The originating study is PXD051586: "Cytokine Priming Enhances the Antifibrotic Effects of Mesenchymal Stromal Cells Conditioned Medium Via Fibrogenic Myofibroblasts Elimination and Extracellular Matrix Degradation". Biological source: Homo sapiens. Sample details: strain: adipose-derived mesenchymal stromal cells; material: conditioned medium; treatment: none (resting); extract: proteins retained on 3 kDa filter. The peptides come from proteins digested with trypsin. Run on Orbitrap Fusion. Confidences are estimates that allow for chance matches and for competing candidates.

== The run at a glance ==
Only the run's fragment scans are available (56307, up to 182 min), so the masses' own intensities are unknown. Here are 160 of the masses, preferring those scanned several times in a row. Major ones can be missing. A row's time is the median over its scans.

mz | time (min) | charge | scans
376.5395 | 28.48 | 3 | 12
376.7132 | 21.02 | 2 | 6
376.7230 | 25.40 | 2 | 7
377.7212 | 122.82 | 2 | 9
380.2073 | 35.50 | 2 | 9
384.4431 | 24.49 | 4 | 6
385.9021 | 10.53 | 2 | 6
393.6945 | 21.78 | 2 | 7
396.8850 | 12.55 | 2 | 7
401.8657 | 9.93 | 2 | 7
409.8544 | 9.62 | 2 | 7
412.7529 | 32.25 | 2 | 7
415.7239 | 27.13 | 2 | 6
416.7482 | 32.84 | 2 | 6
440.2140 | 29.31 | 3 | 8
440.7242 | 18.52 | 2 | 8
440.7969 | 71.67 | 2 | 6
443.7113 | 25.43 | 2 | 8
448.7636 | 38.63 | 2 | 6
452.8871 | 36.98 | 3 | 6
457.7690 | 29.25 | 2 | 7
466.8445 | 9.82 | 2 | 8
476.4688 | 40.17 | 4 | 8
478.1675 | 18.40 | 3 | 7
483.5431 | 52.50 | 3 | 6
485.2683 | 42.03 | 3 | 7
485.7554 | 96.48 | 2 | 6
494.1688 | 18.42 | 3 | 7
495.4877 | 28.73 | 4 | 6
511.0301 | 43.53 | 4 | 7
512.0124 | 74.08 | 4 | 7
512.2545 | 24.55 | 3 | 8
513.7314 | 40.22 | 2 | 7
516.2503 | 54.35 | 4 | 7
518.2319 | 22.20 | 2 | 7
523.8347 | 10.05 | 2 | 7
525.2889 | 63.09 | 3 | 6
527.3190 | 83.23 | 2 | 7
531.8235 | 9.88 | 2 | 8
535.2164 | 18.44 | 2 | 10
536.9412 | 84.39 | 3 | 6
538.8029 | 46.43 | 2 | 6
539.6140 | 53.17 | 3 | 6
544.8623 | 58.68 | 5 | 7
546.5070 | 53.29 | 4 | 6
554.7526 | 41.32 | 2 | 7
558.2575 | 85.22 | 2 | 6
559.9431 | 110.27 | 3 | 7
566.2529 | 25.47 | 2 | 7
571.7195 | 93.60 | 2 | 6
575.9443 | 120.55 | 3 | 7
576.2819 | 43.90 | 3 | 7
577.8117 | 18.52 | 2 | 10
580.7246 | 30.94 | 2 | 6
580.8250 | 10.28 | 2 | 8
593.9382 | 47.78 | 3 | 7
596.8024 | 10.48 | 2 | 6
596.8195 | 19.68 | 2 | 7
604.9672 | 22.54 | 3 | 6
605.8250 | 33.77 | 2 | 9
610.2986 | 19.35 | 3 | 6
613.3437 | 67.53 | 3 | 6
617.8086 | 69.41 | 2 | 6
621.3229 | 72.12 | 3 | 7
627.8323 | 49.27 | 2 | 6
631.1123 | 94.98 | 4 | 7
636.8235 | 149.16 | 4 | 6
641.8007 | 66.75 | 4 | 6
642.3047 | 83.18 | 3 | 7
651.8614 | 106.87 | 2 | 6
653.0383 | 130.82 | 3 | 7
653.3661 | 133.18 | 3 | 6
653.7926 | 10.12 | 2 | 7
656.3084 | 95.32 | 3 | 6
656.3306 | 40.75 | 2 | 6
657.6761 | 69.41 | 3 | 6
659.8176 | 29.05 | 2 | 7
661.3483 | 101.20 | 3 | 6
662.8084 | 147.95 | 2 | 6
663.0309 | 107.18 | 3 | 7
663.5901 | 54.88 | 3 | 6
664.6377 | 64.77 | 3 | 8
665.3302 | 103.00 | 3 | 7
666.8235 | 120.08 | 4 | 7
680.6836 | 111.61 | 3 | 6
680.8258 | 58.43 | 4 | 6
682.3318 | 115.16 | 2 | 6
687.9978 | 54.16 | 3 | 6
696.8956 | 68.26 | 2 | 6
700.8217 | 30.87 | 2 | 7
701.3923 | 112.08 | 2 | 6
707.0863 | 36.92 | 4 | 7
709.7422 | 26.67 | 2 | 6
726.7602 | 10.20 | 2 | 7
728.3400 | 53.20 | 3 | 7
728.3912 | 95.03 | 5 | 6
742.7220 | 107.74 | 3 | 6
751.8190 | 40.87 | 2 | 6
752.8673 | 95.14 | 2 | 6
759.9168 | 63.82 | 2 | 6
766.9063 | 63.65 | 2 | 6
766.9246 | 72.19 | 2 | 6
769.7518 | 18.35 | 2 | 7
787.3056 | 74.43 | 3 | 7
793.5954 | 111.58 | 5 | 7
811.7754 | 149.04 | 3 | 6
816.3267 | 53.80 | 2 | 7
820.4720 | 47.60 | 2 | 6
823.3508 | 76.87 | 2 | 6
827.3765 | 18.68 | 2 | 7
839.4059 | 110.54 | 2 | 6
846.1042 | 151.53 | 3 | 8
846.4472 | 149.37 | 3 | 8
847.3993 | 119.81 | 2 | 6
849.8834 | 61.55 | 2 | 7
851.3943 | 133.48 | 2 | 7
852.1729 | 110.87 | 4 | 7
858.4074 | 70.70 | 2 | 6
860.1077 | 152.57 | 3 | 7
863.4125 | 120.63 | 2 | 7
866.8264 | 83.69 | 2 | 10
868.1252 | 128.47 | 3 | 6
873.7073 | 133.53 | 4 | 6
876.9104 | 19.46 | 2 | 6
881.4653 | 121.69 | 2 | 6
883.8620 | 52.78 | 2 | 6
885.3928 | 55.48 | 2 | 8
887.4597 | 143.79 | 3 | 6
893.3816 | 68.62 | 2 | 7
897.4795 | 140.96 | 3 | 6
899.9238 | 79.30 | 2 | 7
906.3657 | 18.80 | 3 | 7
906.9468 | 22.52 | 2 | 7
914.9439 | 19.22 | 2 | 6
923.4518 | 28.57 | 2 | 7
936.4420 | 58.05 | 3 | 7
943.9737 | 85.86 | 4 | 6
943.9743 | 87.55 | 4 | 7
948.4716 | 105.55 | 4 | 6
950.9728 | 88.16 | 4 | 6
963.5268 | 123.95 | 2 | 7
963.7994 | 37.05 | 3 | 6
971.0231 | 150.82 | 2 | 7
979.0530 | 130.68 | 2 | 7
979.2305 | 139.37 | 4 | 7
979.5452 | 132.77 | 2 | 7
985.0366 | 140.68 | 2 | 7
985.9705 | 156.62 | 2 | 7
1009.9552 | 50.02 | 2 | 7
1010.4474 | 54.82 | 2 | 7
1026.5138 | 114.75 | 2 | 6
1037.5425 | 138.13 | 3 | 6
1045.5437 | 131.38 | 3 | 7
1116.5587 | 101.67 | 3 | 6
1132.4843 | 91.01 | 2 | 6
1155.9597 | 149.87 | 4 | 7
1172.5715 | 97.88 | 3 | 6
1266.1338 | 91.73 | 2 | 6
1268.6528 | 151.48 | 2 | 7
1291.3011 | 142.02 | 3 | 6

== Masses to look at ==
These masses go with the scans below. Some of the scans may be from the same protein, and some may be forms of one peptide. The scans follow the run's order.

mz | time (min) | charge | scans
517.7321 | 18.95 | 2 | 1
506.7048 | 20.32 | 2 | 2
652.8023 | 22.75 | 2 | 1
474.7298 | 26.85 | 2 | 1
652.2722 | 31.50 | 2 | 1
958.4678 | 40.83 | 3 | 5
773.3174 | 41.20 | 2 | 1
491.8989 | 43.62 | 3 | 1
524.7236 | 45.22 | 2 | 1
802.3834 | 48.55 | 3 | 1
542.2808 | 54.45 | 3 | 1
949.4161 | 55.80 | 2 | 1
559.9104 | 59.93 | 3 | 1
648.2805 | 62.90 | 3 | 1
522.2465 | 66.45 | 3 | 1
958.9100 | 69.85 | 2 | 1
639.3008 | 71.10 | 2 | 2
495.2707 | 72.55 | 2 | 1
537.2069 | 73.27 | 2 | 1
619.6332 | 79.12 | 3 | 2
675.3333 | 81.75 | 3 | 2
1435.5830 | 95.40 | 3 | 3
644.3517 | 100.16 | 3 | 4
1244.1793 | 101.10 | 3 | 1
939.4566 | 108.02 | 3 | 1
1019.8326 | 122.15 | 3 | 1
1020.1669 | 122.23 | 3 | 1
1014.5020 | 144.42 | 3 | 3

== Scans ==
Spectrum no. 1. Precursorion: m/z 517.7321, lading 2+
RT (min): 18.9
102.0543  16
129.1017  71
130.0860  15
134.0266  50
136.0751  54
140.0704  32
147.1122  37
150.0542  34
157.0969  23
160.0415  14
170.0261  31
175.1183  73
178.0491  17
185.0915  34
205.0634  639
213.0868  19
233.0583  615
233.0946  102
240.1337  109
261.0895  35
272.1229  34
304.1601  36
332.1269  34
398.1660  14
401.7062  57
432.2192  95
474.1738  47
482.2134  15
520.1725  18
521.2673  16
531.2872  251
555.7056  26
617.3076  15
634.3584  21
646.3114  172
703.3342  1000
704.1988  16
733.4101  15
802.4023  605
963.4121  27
Ion assignments:
- imm. E, 102.05
- int(VG-CO), 129.10
- int(VG), 157.10
- y(1)+, 175.12
- a(2)+, 205.06
- b(2)+, 233.06
- int(C(cm)V-CO), 233.09
- int(C(cm)V), 261.09
- int(VGD), 272.12
- y(2)+, 304.16
- b(3)+, 332.13
- y(7)++, 401.71
- y(3)+, 432.22
- y(8)++, 482.21
- y(4)+, 531.29
- y(5)+, 646.31
- y(6)+, 703.33
- y(7)+, 802.40
- y(8)+, 963.41
Peptide call: AC(cm)VGDVQER
Reliability: 0.99
Protein: Thrombospondin-2 (THBS2, P35442)

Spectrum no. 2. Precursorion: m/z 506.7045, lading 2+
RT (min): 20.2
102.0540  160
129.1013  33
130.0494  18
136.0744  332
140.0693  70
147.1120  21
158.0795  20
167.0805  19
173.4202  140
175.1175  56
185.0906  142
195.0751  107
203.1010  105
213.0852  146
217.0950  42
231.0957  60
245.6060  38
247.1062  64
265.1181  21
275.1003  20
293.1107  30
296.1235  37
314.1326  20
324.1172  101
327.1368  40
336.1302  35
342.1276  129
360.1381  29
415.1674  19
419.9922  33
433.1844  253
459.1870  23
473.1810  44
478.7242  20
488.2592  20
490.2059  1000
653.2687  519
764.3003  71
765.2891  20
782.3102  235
Ion assignments:
- a(1)+, 102.05
- imm. Y, 136.07
- y(1)+, 175.12
- a(2)+, 203.10
- b(2)-H2O+, 213.09
- b(2)+, 231.10
- y(4)++, 245.61
- int(EY-CO), 265.12
- int(EY-H2O), 275.10
- int(EY), 293.11
- y(5)++, 327.14
- y(2)+, 336.13
- b(3)-H2O+, 342.13
- b(3)+, 360.14
- y(3)+, 433.18
- y(4)-NH3+, 473.18
- y(4)+, 490.21
- y(5)+, 653.27
- y(6)-H2O+, 764.30
- y(6)-NH3+, 765.29
- y(6)+, 782.31
Peptide call: ETEYGPC(cm)R
Reliability: 0.99
Protein: Insulin-like growth factor-binding protein 3 (IGFBP3, P17936)

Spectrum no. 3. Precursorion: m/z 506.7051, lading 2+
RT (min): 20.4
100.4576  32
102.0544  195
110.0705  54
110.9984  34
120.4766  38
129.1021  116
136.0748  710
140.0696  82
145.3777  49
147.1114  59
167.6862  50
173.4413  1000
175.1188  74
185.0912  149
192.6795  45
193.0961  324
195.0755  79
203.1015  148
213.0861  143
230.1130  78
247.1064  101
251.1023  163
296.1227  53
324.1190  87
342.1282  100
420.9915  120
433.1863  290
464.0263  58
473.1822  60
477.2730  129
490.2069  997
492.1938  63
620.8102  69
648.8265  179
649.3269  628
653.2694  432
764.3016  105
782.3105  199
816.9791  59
Same precursor as scan 2 and at about the same time. Shared peaks include that scan's y(1)+, y(3)+, y(4)+, y(5)+ and y(6)+.
Ion assignments:
- a(1)+, 102.05
- imm. Y, 136.07
- y(1)+, 175.12
- a(2)+, 203.10
- b(2)-H2O+, 213.09
- b(3)-H2O+, 342.13
- y(3)+, 433.19
- y(4)-NH3+, 473.18
- y(4)+, 490.21
- y(5)+, 653.27
- y(6)-H2O+, 764.30
- y(6)+, 782.31
Peptide call: ETEYGPC(cm)R
Reliability: 0.99
Protein: Insulin-like growth factor-binding protein 3 (IGFBP3, P17936)

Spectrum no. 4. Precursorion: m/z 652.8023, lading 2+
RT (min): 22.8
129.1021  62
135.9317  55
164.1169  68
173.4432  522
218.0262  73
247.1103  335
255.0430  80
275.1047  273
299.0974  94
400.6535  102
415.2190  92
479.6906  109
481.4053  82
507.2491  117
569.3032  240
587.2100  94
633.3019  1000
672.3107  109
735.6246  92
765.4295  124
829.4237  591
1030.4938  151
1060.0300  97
Ion assignments:
- y(1)-H2O+, 129.10
- a(2)+, 247.11
- b(2)+, 275.10
- y(8)++, 415.22
- y(10)-NH3++, 507.25
- y(6)-CH4SO+, 569.30
- y(6)+, 633.30
- b(6)+, 672.31
- y(8)-CH4SO+, 765.43
- y(8)+, 829.42
- y(10)+, 1030.49
Peptide call: LC(cm)NSPVPQM(ox)GGK
Reliability: 0.90
Protein: Thrombospondin-2 (THBS2, P35442)

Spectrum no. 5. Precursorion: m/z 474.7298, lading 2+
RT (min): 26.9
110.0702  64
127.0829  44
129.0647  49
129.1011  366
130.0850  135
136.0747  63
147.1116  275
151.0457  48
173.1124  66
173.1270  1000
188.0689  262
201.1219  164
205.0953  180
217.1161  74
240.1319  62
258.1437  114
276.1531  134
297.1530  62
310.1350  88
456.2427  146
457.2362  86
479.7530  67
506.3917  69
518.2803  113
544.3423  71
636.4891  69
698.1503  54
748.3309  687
Ion assignments:
- y(1)-H2O+, 129.10
- y(1)-NH3+, 130.09
- y(1)+, 147.11
- a(2)+, 173.13
- b(2)+, 201.12
- y(2)-H2O+, 258.14
- y(2)+, 276.15
- y(4)+, 518.28
- y(6)+, 748.33
Peptide call: SIDDLEEK
Reliability: 0.80
Protein: a variant or close relative of Tropomyosin alpha-4 chain (TPM4, P67936), if the peptide is right

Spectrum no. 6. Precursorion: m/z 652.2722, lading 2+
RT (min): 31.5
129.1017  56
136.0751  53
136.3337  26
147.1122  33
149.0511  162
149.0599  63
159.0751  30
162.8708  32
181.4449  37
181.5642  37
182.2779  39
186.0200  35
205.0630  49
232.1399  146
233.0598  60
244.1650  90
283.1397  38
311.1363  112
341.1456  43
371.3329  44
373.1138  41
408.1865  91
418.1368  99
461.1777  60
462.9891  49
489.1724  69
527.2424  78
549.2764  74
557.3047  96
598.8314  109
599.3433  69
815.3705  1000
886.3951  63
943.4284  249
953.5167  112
Ion assignments:
- a(2)+, 205.06
- y(2)+, 232.14
- b(2)+, 233.06
- y(7)++, 408.19
- b(4)+, 418.14
- a(5)+, 461.18
- b(5)+, 489.17
- y(10)-H2O++, 527.24
- y(5)+, 557.30
- y(7)+, 815.37
- y(8)+, 886.40
- y(9)+, 943.43
Peptide call: AC(cm)QGAPC(cm)PIDGR
Reliability: 0.99
Protein: Thrombospondin-2 (THBS2, P35442)

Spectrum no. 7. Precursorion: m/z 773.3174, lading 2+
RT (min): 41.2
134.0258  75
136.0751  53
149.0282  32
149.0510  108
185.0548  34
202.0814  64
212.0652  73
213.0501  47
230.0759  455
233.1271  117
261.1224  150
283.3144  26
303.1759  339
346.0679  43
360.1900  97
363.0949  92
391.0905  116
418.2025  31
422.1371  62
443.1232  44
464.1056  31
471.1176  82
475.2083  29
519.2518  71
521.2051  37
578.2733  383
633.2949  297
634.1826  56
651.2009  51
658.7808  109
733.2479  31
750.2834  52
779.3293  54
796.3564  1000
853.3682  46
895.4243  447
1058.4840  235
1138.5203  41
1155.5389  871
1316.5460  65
Ion assignments:
- imm. Y, 136.08
- a(2)+, 202.08
- b(2)-H2O+, 212.07
- b(2)-NH3+, 213.05
- b(2)+, 230.08
- int(PY-CO), 233.13
- int(PY), 261.12
- y(2)+, 303.18
- int(PYV), 360.19
- a(3)+, 363.09
- b(3)+, 391.09
- y(3)+, 418.20
- int(C(cm)PY), 422.14
- b(4)-NH3+, 471.12
- y(4)+, 519.25
- int(C(cm)PYV), 521.21
- y(9)++, 578.27
- y(5)+, 633.29
- b(5)-NH3+, 634.18
- b(5)+, 651.20
- y(10)++, 658.78
- b(6)-NH3+, 733.25
- b(6)+, 750.28
- y(6)-NH3+, 779.33
- y(6)+, 796.36
- y(7)+, 895.42
- y(8)+, 1058.48
- y(9)-NH3+, 1138.52
- y(9)+, 1155.54
- y(10)+, 1316.55
Peptide call: DNC(cm)PYVYNTDQR
Reliability: 0.99
Protein: Thrombospondin-2 (THBS2, P35442)

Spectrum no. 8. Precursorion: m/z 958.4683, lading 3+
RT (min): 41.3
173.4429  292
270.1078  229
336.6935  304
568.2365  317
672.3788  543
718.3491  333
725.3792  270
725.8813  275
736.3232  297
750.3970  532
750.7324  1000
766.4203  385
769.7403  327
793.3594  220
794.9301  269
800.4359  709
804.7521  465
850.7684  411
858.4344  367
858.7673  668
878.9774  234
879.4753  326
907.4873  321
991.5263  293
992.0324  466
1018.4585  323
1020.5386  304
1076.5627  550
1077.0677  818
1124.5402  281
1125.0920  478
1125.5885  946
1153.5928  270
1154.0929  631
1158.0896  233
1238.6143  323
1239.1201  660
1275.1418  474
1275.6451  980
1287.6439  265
Ion assignments: none
Peptide call: no peptide assigned

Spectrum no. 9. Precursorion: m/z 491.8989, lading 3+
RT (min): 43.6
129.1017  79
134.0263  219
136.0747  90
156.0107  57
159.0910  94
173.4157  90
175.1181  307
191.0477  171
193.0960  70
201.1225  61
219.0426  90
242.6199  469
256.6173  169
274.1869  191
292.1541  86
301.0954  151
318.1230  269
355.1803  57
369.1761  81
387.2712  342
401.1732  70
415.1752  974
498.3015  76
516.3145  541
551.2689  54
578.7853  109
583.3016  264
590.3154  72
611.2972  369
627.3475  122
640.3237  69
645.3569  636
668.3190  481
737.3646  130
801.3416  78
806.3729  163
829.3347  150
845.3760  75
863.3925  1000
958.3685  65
Ion assignments:
- a(1)+, 134.03
- y(1)+, 175.12
- int(GC(cm)-CO), 191.05
- int(GC(cm)), 219.04
- b(4)++, 256.62
- y(2)+, 274.19
- b(2)-NH3+, 301.10
- b(2)+, 318.12
- y(3)+, 387.27
- b(3)+, 415.18
- y(4)-H2O+, 498.30
- y(4)+, 516.31
- y(10)++, 578.79
- a(5)+, 583.30
- b(5)+, 611.30
- y(5)-H2O+, 627.35
- a(6)+, 640.32
- y(5)+, 645.36
- b(6)+, 668.32
- a(7)+, 801.34
- y(6)+, 806.37
- b(7)+, 829.33
- y(7)-H2O+, 845.38
- y(7)+, 863.39
- b(8)+, 958.37
Peptide call: C(cm)RPPVGC(cm)EELVR
Reliability: 0.99
Protein: Insulin-like growth factor-binding protein 4 (IGFBP4, P22692)

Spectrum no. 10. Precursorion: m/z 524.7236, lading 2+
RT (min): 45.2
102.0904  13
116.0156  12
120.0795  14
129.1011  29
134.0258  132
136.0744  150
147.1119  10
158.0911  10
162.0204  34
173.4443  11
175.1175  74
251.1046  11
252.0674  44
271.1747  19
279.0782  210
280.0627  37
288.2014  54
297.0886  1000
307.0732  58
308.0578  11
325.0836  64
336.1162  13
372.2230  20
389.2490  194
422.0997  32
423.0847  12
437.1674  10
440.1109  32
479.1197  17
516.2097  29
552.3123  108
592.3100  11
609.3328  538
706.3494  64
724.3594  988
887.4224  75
Ion assignments:
- a(1)+, 134.03
- imm. Y, 136.07
- y(1)-NH3+, 158.09
- y(1)+, 175.12
- y(2)-NH3+, 271.17
- y(2)+, 288.20
- a(2)+, 297.09
- b(2)-H2O+, 307.07
- b(2)+, 325.08
- int(YDG), 336.12
- y(3)-NH3+, 372.22
- y(3)+, 389.25
- b(3)-H2O+, 422.10
- int(DGYT), 437.17
- b(3)+, 440.11
- b(4)-H2O+, 479.12
- precursor-NH3++, 516.21
- y(4)+, 552.31
- y(5)-NH3+, 592.31
- y(5)+, 609.33
- y(6)-H2O+, 706.35
- y(6)+, 724.36
- y(7)+, 887.42
Peptide call: C(cm)YDGYTLR
Reliability: 0.99
Protein: Complement factor B (CFB, P00751)

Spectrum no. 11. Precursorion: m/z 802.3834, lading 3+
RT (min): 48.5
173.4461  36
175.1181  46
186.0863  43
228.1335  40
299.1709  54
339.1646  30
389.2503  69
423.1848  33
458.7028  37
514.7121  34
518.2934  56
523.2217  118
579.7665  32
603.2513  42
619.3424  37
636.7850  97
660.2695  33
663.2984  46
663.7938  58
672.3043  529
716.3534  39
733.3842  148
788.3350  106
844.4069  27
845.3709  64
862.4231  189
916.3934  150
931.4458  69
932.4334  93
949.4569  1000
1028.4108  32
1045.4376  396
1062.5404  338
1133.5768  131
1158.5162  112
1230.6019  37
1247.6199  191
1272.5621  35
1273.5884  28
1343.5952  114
Ion assignments:
- y(1)+, 175.12
- int(QG), 186.09
- int(IN), 228.13
- int(INA), 299.17
- y(3)+, 389.25
- b(8)++, 423.18
- b(9)++, 458.70
- b(10)-NH3++, 514.71
- y(4)+, 518.29
- b(10)++, 523.22
- b(11)++, 579.77
- b(5)+, 603.25
- y(5)+, 619.34
- b(12)++, 636.79
- b(6)+, 660.27
- b(13)-H2O++, 663.30
- b(13)-NH3++, 663.79
- b(13)++, 672.30
- y(6)-NH3+, 716.35
- y(6)+, 733.38
- b(7)+, 788.34
- y(7)-H2O+, 844.41
- y(7)+, 862.42
- b(9)+, 916.39
- y(8)-H2O+, 931.45
- y(8)-NH3+, 932.43
- y(8)+, 949.46
- b(10)-NH3+, 1028.41
- b(10)+, 1045.44
- y(9)+, 1062.54
- y(10)+, 1133.58
- b(11)+, 1158.52
- y(11)-NH3+, 1230.60
- y(11)+, 1247.62
- b(12)+, 1272.56
- b(13)+, 1343.60
Peptide call: KGC(cm)QQGQGAEINAISENTETLR
Reliability: 0.99
Protein: Thrombospondin-2 (THBS2, P35442)

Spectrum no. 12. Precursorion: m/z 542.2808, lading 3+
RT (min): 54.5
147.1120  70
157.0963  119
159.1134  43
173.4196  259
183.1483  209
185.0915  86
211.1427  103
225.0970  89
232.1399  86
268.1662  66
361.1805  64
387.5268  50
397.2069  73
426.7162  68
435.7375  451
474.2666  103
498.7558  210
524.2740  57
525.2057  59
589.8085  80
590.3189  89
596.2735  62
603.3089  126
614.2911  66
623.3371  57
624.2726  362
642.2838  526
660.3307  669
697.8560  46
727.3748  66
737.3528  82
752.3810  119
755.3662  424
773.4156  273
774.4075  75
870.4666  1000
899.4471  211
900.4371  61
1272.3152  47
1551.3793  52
Ion assignments:
- int(LP-CO), 183.15
- int(LP), 211.14
- b(2)+, 225.10
- y(2)+, 232.14
- int(PLG), 268.17
- y(3)+, 361.18
- int(PLGE), 397.21
- b(9)++, 426.72
- y(8)++, 435.74
- y(4)+, 474.27
- b(6)-H2O+, 525.21
- y(5)+, 603.31
- a(7)+, 614.29
- b(7)-H2O+, 624.27
- b(7)+, 642.28
- y(6)+, 660.33
- a(8)+, 727.37
- b(8)-H2O+, 737.35
- b(8)+, 755.37
- y(7)+, 773.42
- y(8)+, 870.47
Peptide call: SHSSGSVLPLGELEGR
Reliability: 0.99
Protein: Macrophage colony-stimulating factor 1 (CSF1, P09603)

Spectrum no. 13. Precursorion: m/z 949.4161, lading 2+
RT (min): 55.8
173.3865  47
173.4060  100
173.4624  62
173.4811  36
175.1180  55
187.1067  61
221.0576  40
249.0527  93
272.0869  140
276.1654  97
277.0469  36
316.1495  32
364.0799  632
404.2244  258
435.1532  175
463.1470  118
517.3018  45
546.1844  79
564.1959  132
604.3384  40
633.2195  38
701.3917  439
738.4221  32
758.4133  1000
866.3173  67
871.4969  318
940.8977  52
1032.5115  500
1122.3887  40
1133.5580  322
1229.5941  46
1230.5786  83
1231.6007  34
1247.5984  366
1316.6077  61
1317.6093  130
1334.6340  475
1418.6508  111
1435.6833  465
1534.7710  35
Ion assignments:
- y(1)+, 175.12
- a(2)+, 221.06
- b(2)+, 249.05
- y(2)+, 276.17
- int(C(cm)D), 277.05
- int(DVT), 316.15
- b(3)+, 364.08
- y(3)+, 404.22
- a(4)+, 435.15
- b(4)+, 463.15
- b(5)-H2O+, 546.18
- b(5)+, 564.20
- y(5)+, 604.34
- b(6)-H2O+, 633.22
- y(6)+, 701.39
- y(7)+, 758.41
- b(8)+, 866.32
- y(8)+, 871.50
- precursor-NH3++, 940.90
- y(9)+, 1032.51
- y(10)+, 1133.56
- y(11)-H2O+, 1229.59
- y(11)-NH3+, 1230.58
- y(11)+, 1247.60
- y(12)-NH3+, 1317.61
- y(12)+, 1334.63
- y(13)-NH3+, 1418.65
- y(13)+, 1435.68
Peptide call: SC(cm)DVTSNTC(cm)LGPSIQTR
Reliability: 0.99
Protein: Thrombospondin-2 (THBS2, P35442)

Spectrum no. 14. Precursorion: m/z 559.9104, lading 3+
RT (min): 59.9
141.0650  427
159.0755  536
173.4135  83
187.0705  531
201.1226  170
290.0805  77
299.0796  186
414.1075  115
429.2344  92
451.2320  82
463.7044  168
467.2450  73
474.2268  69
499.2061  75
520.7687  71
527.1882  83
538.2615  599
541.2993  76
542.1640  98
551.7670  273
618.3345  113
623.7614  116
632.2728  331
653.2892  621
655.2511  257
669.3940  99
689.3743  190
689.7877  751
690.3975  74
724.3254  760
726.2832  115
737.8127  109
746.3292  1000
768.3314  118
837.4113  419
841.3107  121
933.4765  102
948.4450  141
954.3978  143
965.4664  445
Ion assignments:
- a(2)+, 159.08
- b(2)+, 187.07
- int(C(cm)H), 299.08
- int(DC(cm)H), 414.11
- y(3)+, 451.23
- int(LDC(cm)H), 527.19
- y(4)+, 538.26
- int(DC(cm)HQ), 542.16
- y(9)++, 551.77
- y(10)-NH3++, 623.76
- y(10)++, 632.27
- y(5)+, 653.29
- y(11)++, 689.79
- y(6)+, 724.33
- y(12)-NH3++, 737.81
- y(12)++, 746.33
- y(7)+, 837.41
- b(7)+, 841.31
- y(8)-NH3+, 948.45
- b(8)+, 954.40
- y(8)+, 965.47
Peptide call: GELDC(cm)HQLADSFRE
Reliability: 0.99
Protein: Insulin-like growth factor-binding protein 4 (IGFBP4, P22692)

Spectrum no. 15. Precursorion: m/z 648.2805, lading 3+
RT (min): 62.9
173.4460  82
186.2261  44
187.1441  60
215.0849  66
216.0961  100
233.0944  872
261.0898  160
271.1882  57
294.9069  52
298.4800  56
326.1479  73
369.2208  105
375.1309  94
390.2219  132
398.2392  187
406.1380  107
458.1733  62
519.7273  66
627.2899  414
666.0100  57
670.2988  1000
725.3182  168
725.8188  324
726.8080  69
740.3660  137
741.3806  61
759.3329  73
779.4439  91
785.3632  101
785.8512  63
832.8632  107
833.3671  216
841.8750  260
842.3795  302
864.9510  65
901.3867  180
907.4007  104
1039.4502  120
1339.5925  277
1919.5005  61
Ion assignments:
- int(NT), 216.10
- a(2)+, 233.09
- b(2)+, 261.09
- y(3)+, 369.22
- b(3)+, 375.13
- b(4)-H2O+, 458.17
- y(8)++, 519.73
- y(5)+, 627.29
- y(11)++, 670.30
- y(12)-NH3++, 725.82
- y(6)+, 740.37
- y(14)-H2O++, 832.86
- y(14)-NH3++, 833.37
- y(14)++, 841.88
- y(14)++ M+1, 842.38
- y(7)+, 901.39
- y(11)+, 1339.59
Peptide call: C(cm)VNTQPGFHC(cm)LPC(cm)PPR
Reliability: 0.99
Protein: Thrombospondin-2 (THBS2, P35442)

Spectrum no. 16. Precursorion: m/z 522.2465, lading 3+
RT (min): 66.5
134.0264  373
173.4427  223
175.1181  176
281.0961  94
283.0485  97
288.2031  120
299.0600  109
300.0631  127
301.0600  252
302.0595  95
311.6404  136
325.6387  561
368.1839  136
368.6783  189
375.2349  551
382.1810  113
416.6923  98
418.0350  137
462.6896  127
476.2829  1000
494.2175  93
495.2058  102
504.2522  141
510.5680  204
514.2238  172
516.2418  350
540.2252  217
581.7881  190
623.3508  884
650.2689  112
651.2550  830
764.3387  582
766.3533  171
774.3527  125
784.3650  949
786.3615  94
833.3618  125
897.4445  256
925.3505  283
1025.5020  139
Ion assignments:
- y(1)+, 175.12
- y(2)+, 288.20
- b(5)-H2O++, 325.64
- y(3)+, 375.23
- b(6)-H2O++, 382.18
- b(7)-H2O++, 462.69
- y(4)+, 476.28
- y(8)-H2O++, 504.25
- precursor-H2O+++, 516.24
- b(4)+, 540.23
- y(9)++, 581.79
- y(5)+, 623.35
- b(5)-H2O+, 650.27
- b(5)-NH3+, 651.26
- b(6)-NH3+, 764.34
- y(6)-H2O+, 766.35
- y(6)+, 784.37
- y(7)+, 897.44
- b(7)-NH3+, 925.35
- y(8)+, 1025.50
Peptide call: QC(cm)IHQLC(cm)FTSLR
Reliability: 0.99
Protein: Microfibrillar-associated protein 5 (MFAP5, Q13361)

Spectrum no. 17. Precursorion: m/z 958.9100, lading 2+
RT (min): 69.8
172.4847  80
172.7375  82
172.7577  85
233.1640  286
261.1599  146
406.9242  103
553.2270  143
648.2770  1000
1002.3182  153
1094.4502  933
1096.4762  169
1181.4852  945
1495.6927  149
Ion assignments:
- a(2)+, 233.16
- b(2)+, 261.16
- y(5)+, 648.28
- y(9)+, 1094.45
- y(10)+, 1181.49
Peptide call: FLC(cm)TGGVSPYADPNTC(cm)R
Reliability: 0.90
Protein: Complement factor B (CFB, P00751)

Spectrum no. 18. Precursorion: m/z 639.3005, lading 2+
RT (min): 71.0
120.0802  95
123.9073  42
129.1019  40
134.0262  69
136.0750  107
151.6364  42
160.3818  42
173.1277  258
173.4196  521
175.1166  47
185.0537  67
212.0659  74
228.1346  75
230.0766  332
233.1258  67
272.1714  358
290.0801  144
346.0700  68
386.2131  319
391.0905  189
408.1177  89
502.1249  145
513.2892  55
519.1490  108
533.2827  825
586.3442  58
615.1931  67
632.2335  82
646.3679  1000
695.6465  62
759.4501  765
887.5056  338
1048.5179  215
Ion assignments:
- imm. F, 120.08
- y(1)+, 175.12
- b(2)-H2O+, 212.07
- b(2)+, 230.08
- y(2)+, 272.17
- int(C(cm)Q), 290.08
- y(3)+, 386.21
- b(3)+, 391.09
- b(4)-NH3+, 502.12
- b(4)+, 519.15
- y(4)+, 533.28
- b(5)+, 632.23
- y(5)+, 646.37
- y(6)+, 759.45
- y(7)+, 887.51
- y(8)+, 1048.52
Peptide call: DNC(cm)QLLFNPR
Reliability: 0.99
Protein: Thrombospondin-2 (THBS2, P35442)

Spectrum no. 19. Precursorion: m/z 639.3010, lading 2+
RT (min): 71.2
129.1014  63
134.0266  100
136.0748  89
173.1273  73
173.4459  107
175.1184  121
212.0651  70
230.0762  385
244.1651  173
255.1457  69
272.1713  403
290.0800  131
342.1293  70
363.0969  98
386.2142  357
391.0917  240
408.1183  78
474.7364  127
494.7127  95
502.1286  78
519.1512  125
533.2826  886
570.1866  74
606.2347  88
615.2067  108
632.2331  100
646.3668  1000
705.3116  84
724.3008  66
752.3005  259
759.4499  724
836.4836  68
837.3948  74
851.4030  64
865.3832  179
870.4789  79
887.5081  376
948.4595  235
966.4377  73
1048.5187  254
The same precursor as scan 18 and at about the same time. Shared peaks include scan 18's y(1)+, y(2)+, y(3)+, y(4)+, y(5)+, y(6)+, y(7)+ and y(8)+.
Ion assignments:
- y(1)+, 175.12
- b(2)-H2O+, 212.07
- b(2)+, 230.08
- y(2)-NH3+, 255.15
- y(2)+, 272.17
- int(C(cm)Q), 290.08
- a(3)+, 363.10
- y(3)+, 386.21
- b(3)+, 391.09
- b(4)+, 519.15
- y(4)+, 533.28
- b(5)-NH3+, 615.21
- b(5)+, 632.23
- y(5)+, 646.37
- y(6)+, 759.45
- y(7)-NH3+, 870.48
- y(7)+, 887.51
- y(8)+, 1048.52
Peptide call: DNC(cm)QLLFNPR
Reliability: 0.99
Protein: Thrombospondin-2 (THBS2, P35442)

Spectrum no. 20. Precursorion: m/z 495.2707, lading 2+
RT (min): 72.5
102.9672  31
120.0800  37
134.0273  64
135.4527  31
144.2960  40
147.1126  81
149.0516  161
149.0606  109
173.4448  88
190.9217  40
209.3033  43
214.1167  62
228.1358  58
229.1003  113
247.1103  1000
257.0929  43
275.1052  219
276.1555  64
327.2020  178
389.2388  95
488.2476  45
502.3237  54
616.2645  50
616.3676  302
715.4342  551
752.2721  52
Ion assignments:
- a(1)+, 134.03
- y(1)+, 147.11
- int(VN), 214.12
- int(NL), 228.14
- a(2)+, 247.11
- b(2)-H2O+, 257.09
- b(2)+, 275.11
- y(2)+, 276.16
- int(LVN), 327.20
- y(3)+, 389.24
- y(4)+, 502.32
- y(5)+, 616.37
- y(6)+, 715.43
Peptide call: C(cm)LVNLIEK
Reliability: 0.99
Protein: Complement factor B (CFB, P00751)

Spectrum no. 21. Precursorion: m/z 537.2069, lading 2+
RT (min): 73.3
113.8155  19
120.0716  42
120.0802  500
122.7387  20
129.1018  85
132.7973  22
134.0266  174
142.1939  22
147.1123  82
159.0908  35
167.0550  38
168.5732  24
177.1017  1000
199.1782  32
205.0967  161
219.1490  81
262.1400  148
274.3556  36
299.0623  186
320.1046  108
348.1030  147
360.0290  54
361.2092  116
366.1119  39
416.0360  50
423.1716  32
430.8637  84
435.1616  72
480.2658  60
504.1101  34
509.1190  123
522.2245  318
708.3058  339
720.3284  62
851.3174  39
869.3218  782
Ion assignments:
- imm. F, 120.08
- y(1)-H2O+, 129.10
- y(1)+, 147.11
- imm. W, 159.09
- a(2)+, 177.10
- b(2)+, 205.10
- y(2)+, 262.14
- b(3)-H2O+, 348.10
- y(3)+, 361.21
- b(3)+, 366.11
- y(6)++, 435.16
- int(C(cm)WC(cm)), 509.12
- y(4)+, 522.22
- y(5)+, 708.31
- y(6)-H2O+, 851.32
- y(6)+, 869.32
Peptide call: GFC(cm)WC(cm)VDK
Reliability: 0.99
Protein: Insulin-like growth factor-binding protein 3 (IGFBP3, P17936)

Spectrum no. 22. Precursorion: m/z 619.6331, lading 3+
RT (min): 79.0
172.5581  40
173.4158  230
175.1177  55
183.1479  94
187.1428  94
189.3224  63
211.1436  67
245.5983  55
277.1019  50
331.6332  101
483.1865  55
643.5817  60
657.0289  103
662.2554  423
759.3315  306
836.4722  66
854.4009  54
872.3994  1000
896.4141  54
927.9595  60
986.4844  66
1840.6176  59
Ion assignments:
- y(1)+, 175.12
- int(IP-CO), 183.15
- int(IP), 211.14
- y(5)++, 331.63
- b(4)+, 483.19
- y(5)+, 662.26
- b(6)+, 759.33
- b(7)-H2O+, 854.40
- b(7)+, 872.40
Peptide call: THEDLYIIPIPNC(cm)DR
Reliability: 0.90
Protein: Insulin-like growth factor-binding protein 4 (IGFBP4, P22692)

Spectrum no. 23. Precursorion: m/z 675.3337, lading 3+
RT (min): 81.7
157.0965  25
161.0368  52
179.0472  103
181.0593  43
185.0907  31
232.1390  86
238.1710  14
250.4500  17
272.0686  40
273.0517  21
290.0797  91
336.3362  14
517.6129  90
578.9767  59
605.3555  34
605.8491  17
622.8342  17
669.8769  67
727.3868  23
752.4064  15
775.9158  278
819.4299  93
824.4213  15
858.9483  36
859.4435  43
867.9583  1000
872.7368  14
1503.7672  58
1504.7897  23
Ion assignments:
- int(PS-CO), 157.10
- int(PS), 185.09
- y(2)+, 232.14
- b(2)-H2O+, 272.07
- b(2)-NH3+, 273.05
- b(2)+, 290.08
- y(16)+++, 578.98
- y(11)++, 605.36
- y(12)++, 669.88
- y(13)++, 727.39
- y(14)++, 775.92
- y(15)++, 819.43
- y(16)-H2O++, 858.95
- y(16)-NH3++, 859.44
- y(16)++, 867.96
Peptide call: C(cm)QPSPDEARPLQALLDGR
Reliability: 0.90
Protein: Insulin-like growth factor-binding protein 3 (IGFBP3, P17936)

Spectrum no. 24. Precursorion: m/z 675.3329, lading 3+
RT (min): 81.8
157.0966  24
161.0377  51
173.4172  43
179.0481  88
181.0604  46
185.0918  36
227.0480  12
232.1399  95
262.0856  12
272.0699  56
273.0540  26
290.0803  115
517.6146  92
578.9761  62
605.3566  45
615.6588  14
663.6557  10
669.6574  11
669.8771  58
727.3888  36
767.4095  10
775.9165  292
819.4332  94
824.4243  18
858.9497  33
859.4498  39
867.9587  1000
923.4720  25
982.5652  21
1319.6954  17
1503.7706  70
The same precursor as scan 23 and at about the same time. The peaks in common include scan 23's y(2)+, y(11)++, y(12)++, y(13)++, y(14)++, y(15)++, y(16)++ and y(16)+++.
Ion assignments:
- int(PS-CO), 157.10
- int(PS), 185.09
- y(2)+, 232.14
- a(2)+, 262.09
- b(2)-H2O+, 272.07
- b(2)-NH3+, 273.05
- b(2)+, 290.08
- y(16)+++, 578.98
- y(11)++, 605.36
- precursor-NH3+++, 669.66
- y(12)++, 669.88
- y(13)++, 727.39
- y(14)-NH3++, 767.41
- y(14)++, 775.92
- y(15)++, 819.43
- y(16)-H2O++, 858.95
- y(16)-NH3++, 859.45
- y(16)++, 867.96
- y(17)-NH3++, 923.47
- y(9)+, 982.57
Peptide call: C(cm)QPSPDEARPLQALLDGR
Reliability: 0.90
Protein: Insulin-like growth factor-binding protein 3 (IGFBP3, P17936)

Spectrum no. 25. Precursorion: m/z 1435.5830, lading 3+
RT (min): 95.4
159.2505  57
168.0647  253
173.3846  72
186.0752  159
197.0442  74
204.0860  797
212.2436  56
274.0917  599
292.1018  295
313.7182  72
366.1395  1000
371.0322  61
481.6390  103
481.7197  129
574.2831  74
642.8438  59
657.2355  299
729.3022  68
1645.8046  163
Ion assignments: none
Peptide call: no peptide assigned

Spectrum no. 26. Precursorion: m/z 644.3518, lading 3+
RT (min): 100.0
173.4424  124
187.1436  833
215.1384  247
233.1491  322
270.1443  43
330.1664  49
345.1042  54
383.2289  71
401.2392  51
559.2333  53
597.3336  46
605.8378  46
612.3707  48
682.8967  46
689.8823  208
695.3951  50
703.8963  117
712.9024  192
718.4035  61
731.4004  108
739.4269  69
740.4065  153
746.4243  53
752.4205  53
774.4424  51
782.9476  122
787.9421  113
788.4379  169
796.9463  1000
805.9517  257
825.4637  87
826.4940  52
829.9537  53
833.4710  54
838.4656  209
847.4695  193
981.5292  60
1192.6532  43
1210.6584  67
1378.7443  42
Ion assignments: none
Peptide call: unidentified

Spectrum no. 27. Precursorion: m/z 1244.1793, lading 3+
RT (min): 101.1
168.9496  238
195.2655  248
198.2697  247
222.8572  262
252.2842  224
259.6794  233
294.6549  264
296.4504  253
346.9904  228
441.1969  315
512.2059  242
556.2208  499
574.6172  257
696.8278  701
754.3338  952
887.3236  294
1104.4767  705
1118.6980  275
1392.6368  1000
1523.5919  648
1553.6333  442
Ion assignments:
- int(PDID), 441.20
- int(PDIDD), 556.22
- y(12)++, 696.83
- y(6)+, 754.33
- y(19)++, 1104.48
- y(12)+, 1392.64
- b(13)+, 1523.59
- y(13)+, 1553.63
Peptide call: GDIC(cm)KDDFDNDNIPDIDDVC(cm)PENNAISETDFR
Reliability: 0.60
Protein: Thrombospondin-2 (THBS2, P35442), if the peptide is right

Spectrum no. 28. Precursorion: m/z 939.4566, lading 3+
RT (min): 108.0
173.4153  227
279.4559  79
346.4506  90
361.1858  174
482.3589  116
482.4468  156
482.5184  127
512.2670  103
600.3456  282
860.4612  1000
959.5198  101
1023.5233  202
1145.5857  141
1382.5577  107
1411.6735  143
Ion assignments:
- y(8)++, 512.27
- y(5)+, 600.35
- y(7)+, 860.46
- y(8)+, 1023.52
- b(10)+, 1145.59
Peptide call: LLQEGQALEYVC(cm)PSGFYPYPVQTR
Reliability: 0.60
Protein: Complement factor B (CFB, P00751), if the peptide is right

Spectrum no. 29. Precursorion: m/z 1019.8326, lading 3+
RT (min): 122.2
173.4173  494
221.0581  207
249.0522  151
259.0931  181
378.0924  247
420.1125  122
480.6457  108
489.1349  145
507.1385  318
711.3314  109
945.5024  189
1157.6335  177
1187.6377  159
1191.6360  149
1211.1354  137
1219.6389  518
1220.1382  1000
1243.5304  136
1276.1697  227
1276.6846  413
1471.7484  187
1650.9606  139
Ion assignments:
- a(2)+, 221.06
- b(2)+, 249.05
- int(EE), 259.09
- b(3)+, 378.09
- b(4)-H2O+, 489.13
- b(4)+, 507.14
- y(8)+, 945.50
- y(10)+, 1157.63
- y(22)-CH4SO++, 1187.64
- y(22)-NH3++, 1211.14
- y(22)++, 1219.64
- y(22)++ M+1, 1220.14
- y(23)++, 1276.17
Peptide call: SC(cm)EELGNM(ox)VQELSGLHVLVNQLSENLK
Reliability: 0.60
Protein: Thrombospondin-2 (THBS2, P35442), if the peptide is right

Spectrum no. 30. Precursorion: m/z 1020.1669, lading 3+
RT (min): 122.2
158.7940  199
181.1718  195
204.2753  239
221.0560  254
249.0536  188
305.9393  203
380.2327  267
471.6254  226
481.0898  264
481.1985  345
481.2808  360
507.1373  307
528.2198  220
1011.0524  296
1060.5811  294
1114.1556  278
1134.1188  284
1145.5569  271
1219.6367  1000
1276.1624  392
Ion assignments:
- a(2)+, 221.06
- b(2)+, 249.05
- b(4)+, 507.14
- y(18)++, 1011.05
- y(19)++, 1060.58
- y(22)++, 1219.64
Peptide call: SC(cm)EELGNM(ox)VQELSGLHVLVNQLSENLK at M+1
Reliability: 0.60
Protein: Thrombospondin-2 (THBS2, P35442), if the peptide is right

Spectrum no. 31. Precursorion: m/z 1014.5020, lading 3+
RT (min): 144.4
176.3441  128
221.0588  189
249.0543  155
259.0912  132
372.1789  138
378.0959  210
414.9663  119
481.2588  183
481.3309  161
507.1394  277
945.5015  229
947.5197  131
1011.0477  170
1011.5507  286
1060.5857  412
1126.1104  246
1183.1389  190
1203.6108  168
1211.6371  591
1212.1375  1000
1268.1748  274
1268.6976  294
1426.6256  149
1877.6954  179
Ion assignments:
- a(2)+, 221.06
- b(2)+, 249.05
- int(EE), 259.09
- int(EEL), 372.18
- b(3)+, 378.10
- b(4)+, 507.14
- y(8)+, 945.50
- y(18)++, 1011.05
- y(18)++ M+1, 1011.55
- y(19)++, 1060.59
- y(20)++, 1126.11
- y(21)++, 1183.14
- y(22)++, 1211.64
- y(22)++ M+1, 1212.14
- y(23)++, 1268.17
Peptide call: SC(cm)EELGNMVQELSGLHVLVNQLSENLK
Reliability: 0.90
Protein: Thrombospondin-2 (THBS2, P35442)

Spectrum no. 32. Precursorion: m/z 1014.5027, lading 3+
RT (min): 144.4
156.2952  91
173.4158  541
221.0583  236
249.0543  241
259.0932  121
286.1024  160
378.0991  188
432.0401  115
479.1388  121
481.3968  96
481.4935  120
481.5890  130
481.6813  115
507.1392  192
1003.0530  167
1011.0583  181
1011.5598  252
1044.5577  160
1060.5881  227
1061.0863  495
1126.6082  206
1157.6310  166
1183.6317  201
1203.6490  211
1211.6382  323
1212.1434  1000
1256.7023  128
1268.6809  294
Same precursor as scan 31 and at about the same time. Shared peaks include that scan's b(2)+, b(3)+, b(4)+, y(18)++, y(19)++ and y(22)++.
Ion assignments:
- a(2)+, 221.06
- b(2)+, 249.05
- b(3)+, 378.10
- b(4)+, 507.14
- y(18)++, 1011.06
- y(18)++ M+1, 1011.56
- y(9)+, 1044.56
- y(19)++, 1060.59
- y(19)++ M+1, 1061.09
- y(10)+, 1157.63
- y(22)++, 1211.64
- y(11)+, 1256.70
Peptide call: SC(cm)EELGNMVQELSGLHVLVNQLSENLK
Reliability: 0.90
Protein: Thrombospondin-2 (THBS2, P35442)

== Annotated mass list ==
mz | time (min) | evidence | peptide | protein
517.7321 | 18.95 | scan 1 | AC(cm)VGDVQER | THBS2
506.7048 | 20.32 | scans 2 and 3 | ETEYGPC(cm)R | IGFBP3
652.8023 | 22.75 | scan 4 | LC(cm)NSPVPQM(ox)GGK | THBS2
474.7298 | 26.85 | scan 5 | SIDDLEEK (uncertain) | a variant or close relative of TPM4, if the peptide is right
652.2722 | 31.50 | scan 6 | AC(cm)QGAPC(cm)PIDGR | THBS2
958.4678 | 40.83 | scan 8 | unassigned | -
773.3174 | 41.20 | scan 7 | DNC(cm)PYVYNTDQR | THBS2
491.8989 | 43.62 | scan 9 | C(cm)RPPVGC(cm)EELVR | IGFBP4
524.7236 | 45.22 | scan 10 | C(cm)YDGYTLR | CFB
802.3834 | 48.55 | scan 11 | KGC(cm)QQGQGAEINAISENTETLR | THBS2
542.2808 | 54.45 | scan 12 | SHSSGSVLPLGELEGR | CSF1
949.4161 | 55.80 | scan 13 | SC(cm)DVTSNTC(cm)LGPSIQTR | THBS2
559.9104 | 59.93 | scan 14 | GELDC(cm)HQLADSFRE | IGFBP4
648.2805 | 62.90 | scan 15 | C(cm)VNTQPGFHC(cm)LPC(cm)PPR | THBS2
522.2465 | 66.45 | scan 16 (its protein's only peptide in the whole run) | QC(cm)IHQLC(cm)FTSLR | MFAP5 (rests on one peptide)
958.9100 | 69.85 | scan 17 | FLC(cm)TGGVSPYADPNTC(cm)R | CFB
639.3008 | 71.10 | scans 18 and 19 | DNC(cm)QLLFNPR | THBS2
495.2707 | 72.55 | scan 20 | C(cm)LVNLIEK | CFB
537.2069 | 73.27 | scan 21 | GFC(cm)WC(cm)VDK | IGFBP3
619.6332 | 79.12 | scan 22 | THEDLYIIPIPNC(cm)DR | IGFBP4
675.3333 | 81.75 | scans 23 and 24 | C(cm)QPSPDEARPLQALLDGR | IGFBP3
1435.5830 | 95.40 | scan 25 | unassigned | -
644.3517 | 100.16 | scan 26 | unassigned | -
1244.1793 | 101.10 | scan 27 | GDIC(cm)KDDFDNDNIPDIDDVC(cm)PENNAISETDFR (uncertain) | THBS2, if the peptide is right
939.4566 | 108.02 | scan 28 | LLQEGQALEYVC(cm)PSGFYPYPVQTR (uncertain) | CFB, if the peptide is right
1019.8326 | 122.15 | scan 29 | SC(cm)EELGNM(ox)VQELSGLHVLVNQLSENLK (uncertain) | THBS2, if the peptide is right
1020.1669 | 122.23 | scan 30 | SC(cm)EELGNM(ox)VQELSGLHVLVNQLSENLK at M+1 (uncertain) | THBS2, if the peptide is right
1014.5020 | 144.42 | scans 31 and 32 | SC(cm)EELGNMVQELSGLHVLVNQLSENLK | THBS2

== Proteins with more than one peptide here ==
- Scans 1, 4, 6, 7, 11, 13, 15, 18, 19, 31 and 32: 9 peptides of Thrombospondin-2 (THBS2, P35442). These scans cover residues 224-245, 269-295, 407-423, 463-474, 485-496, 532-540, 610-625, 754-763 and 813-824 of its 1172 residues. Scans 27, 29 and 30 may belong here too.
- Scans 2, 3, 21, 23 and 24: 3 peptides of Insulin-like growth factor-binding protein 3 (IGFBP3, P17936). These scans cover residues 94-111, 207-214 and 260-267 of its 291 residues.
- Scans 9, 14 and 22: 3 peptides of Insulin-like growth factor-binding protein 4 (IGFBP4, P22692). These scans cover residues 38-49, 192-206 and 245-258 of its 258 residues.
- Scans 10, 17 and 20: 3 peptides of Complement factor B (CFB, P00751). These scans cover residues 131-138, 292-299 and 680-696 of its 764 residues. Scan 28 may belong here too.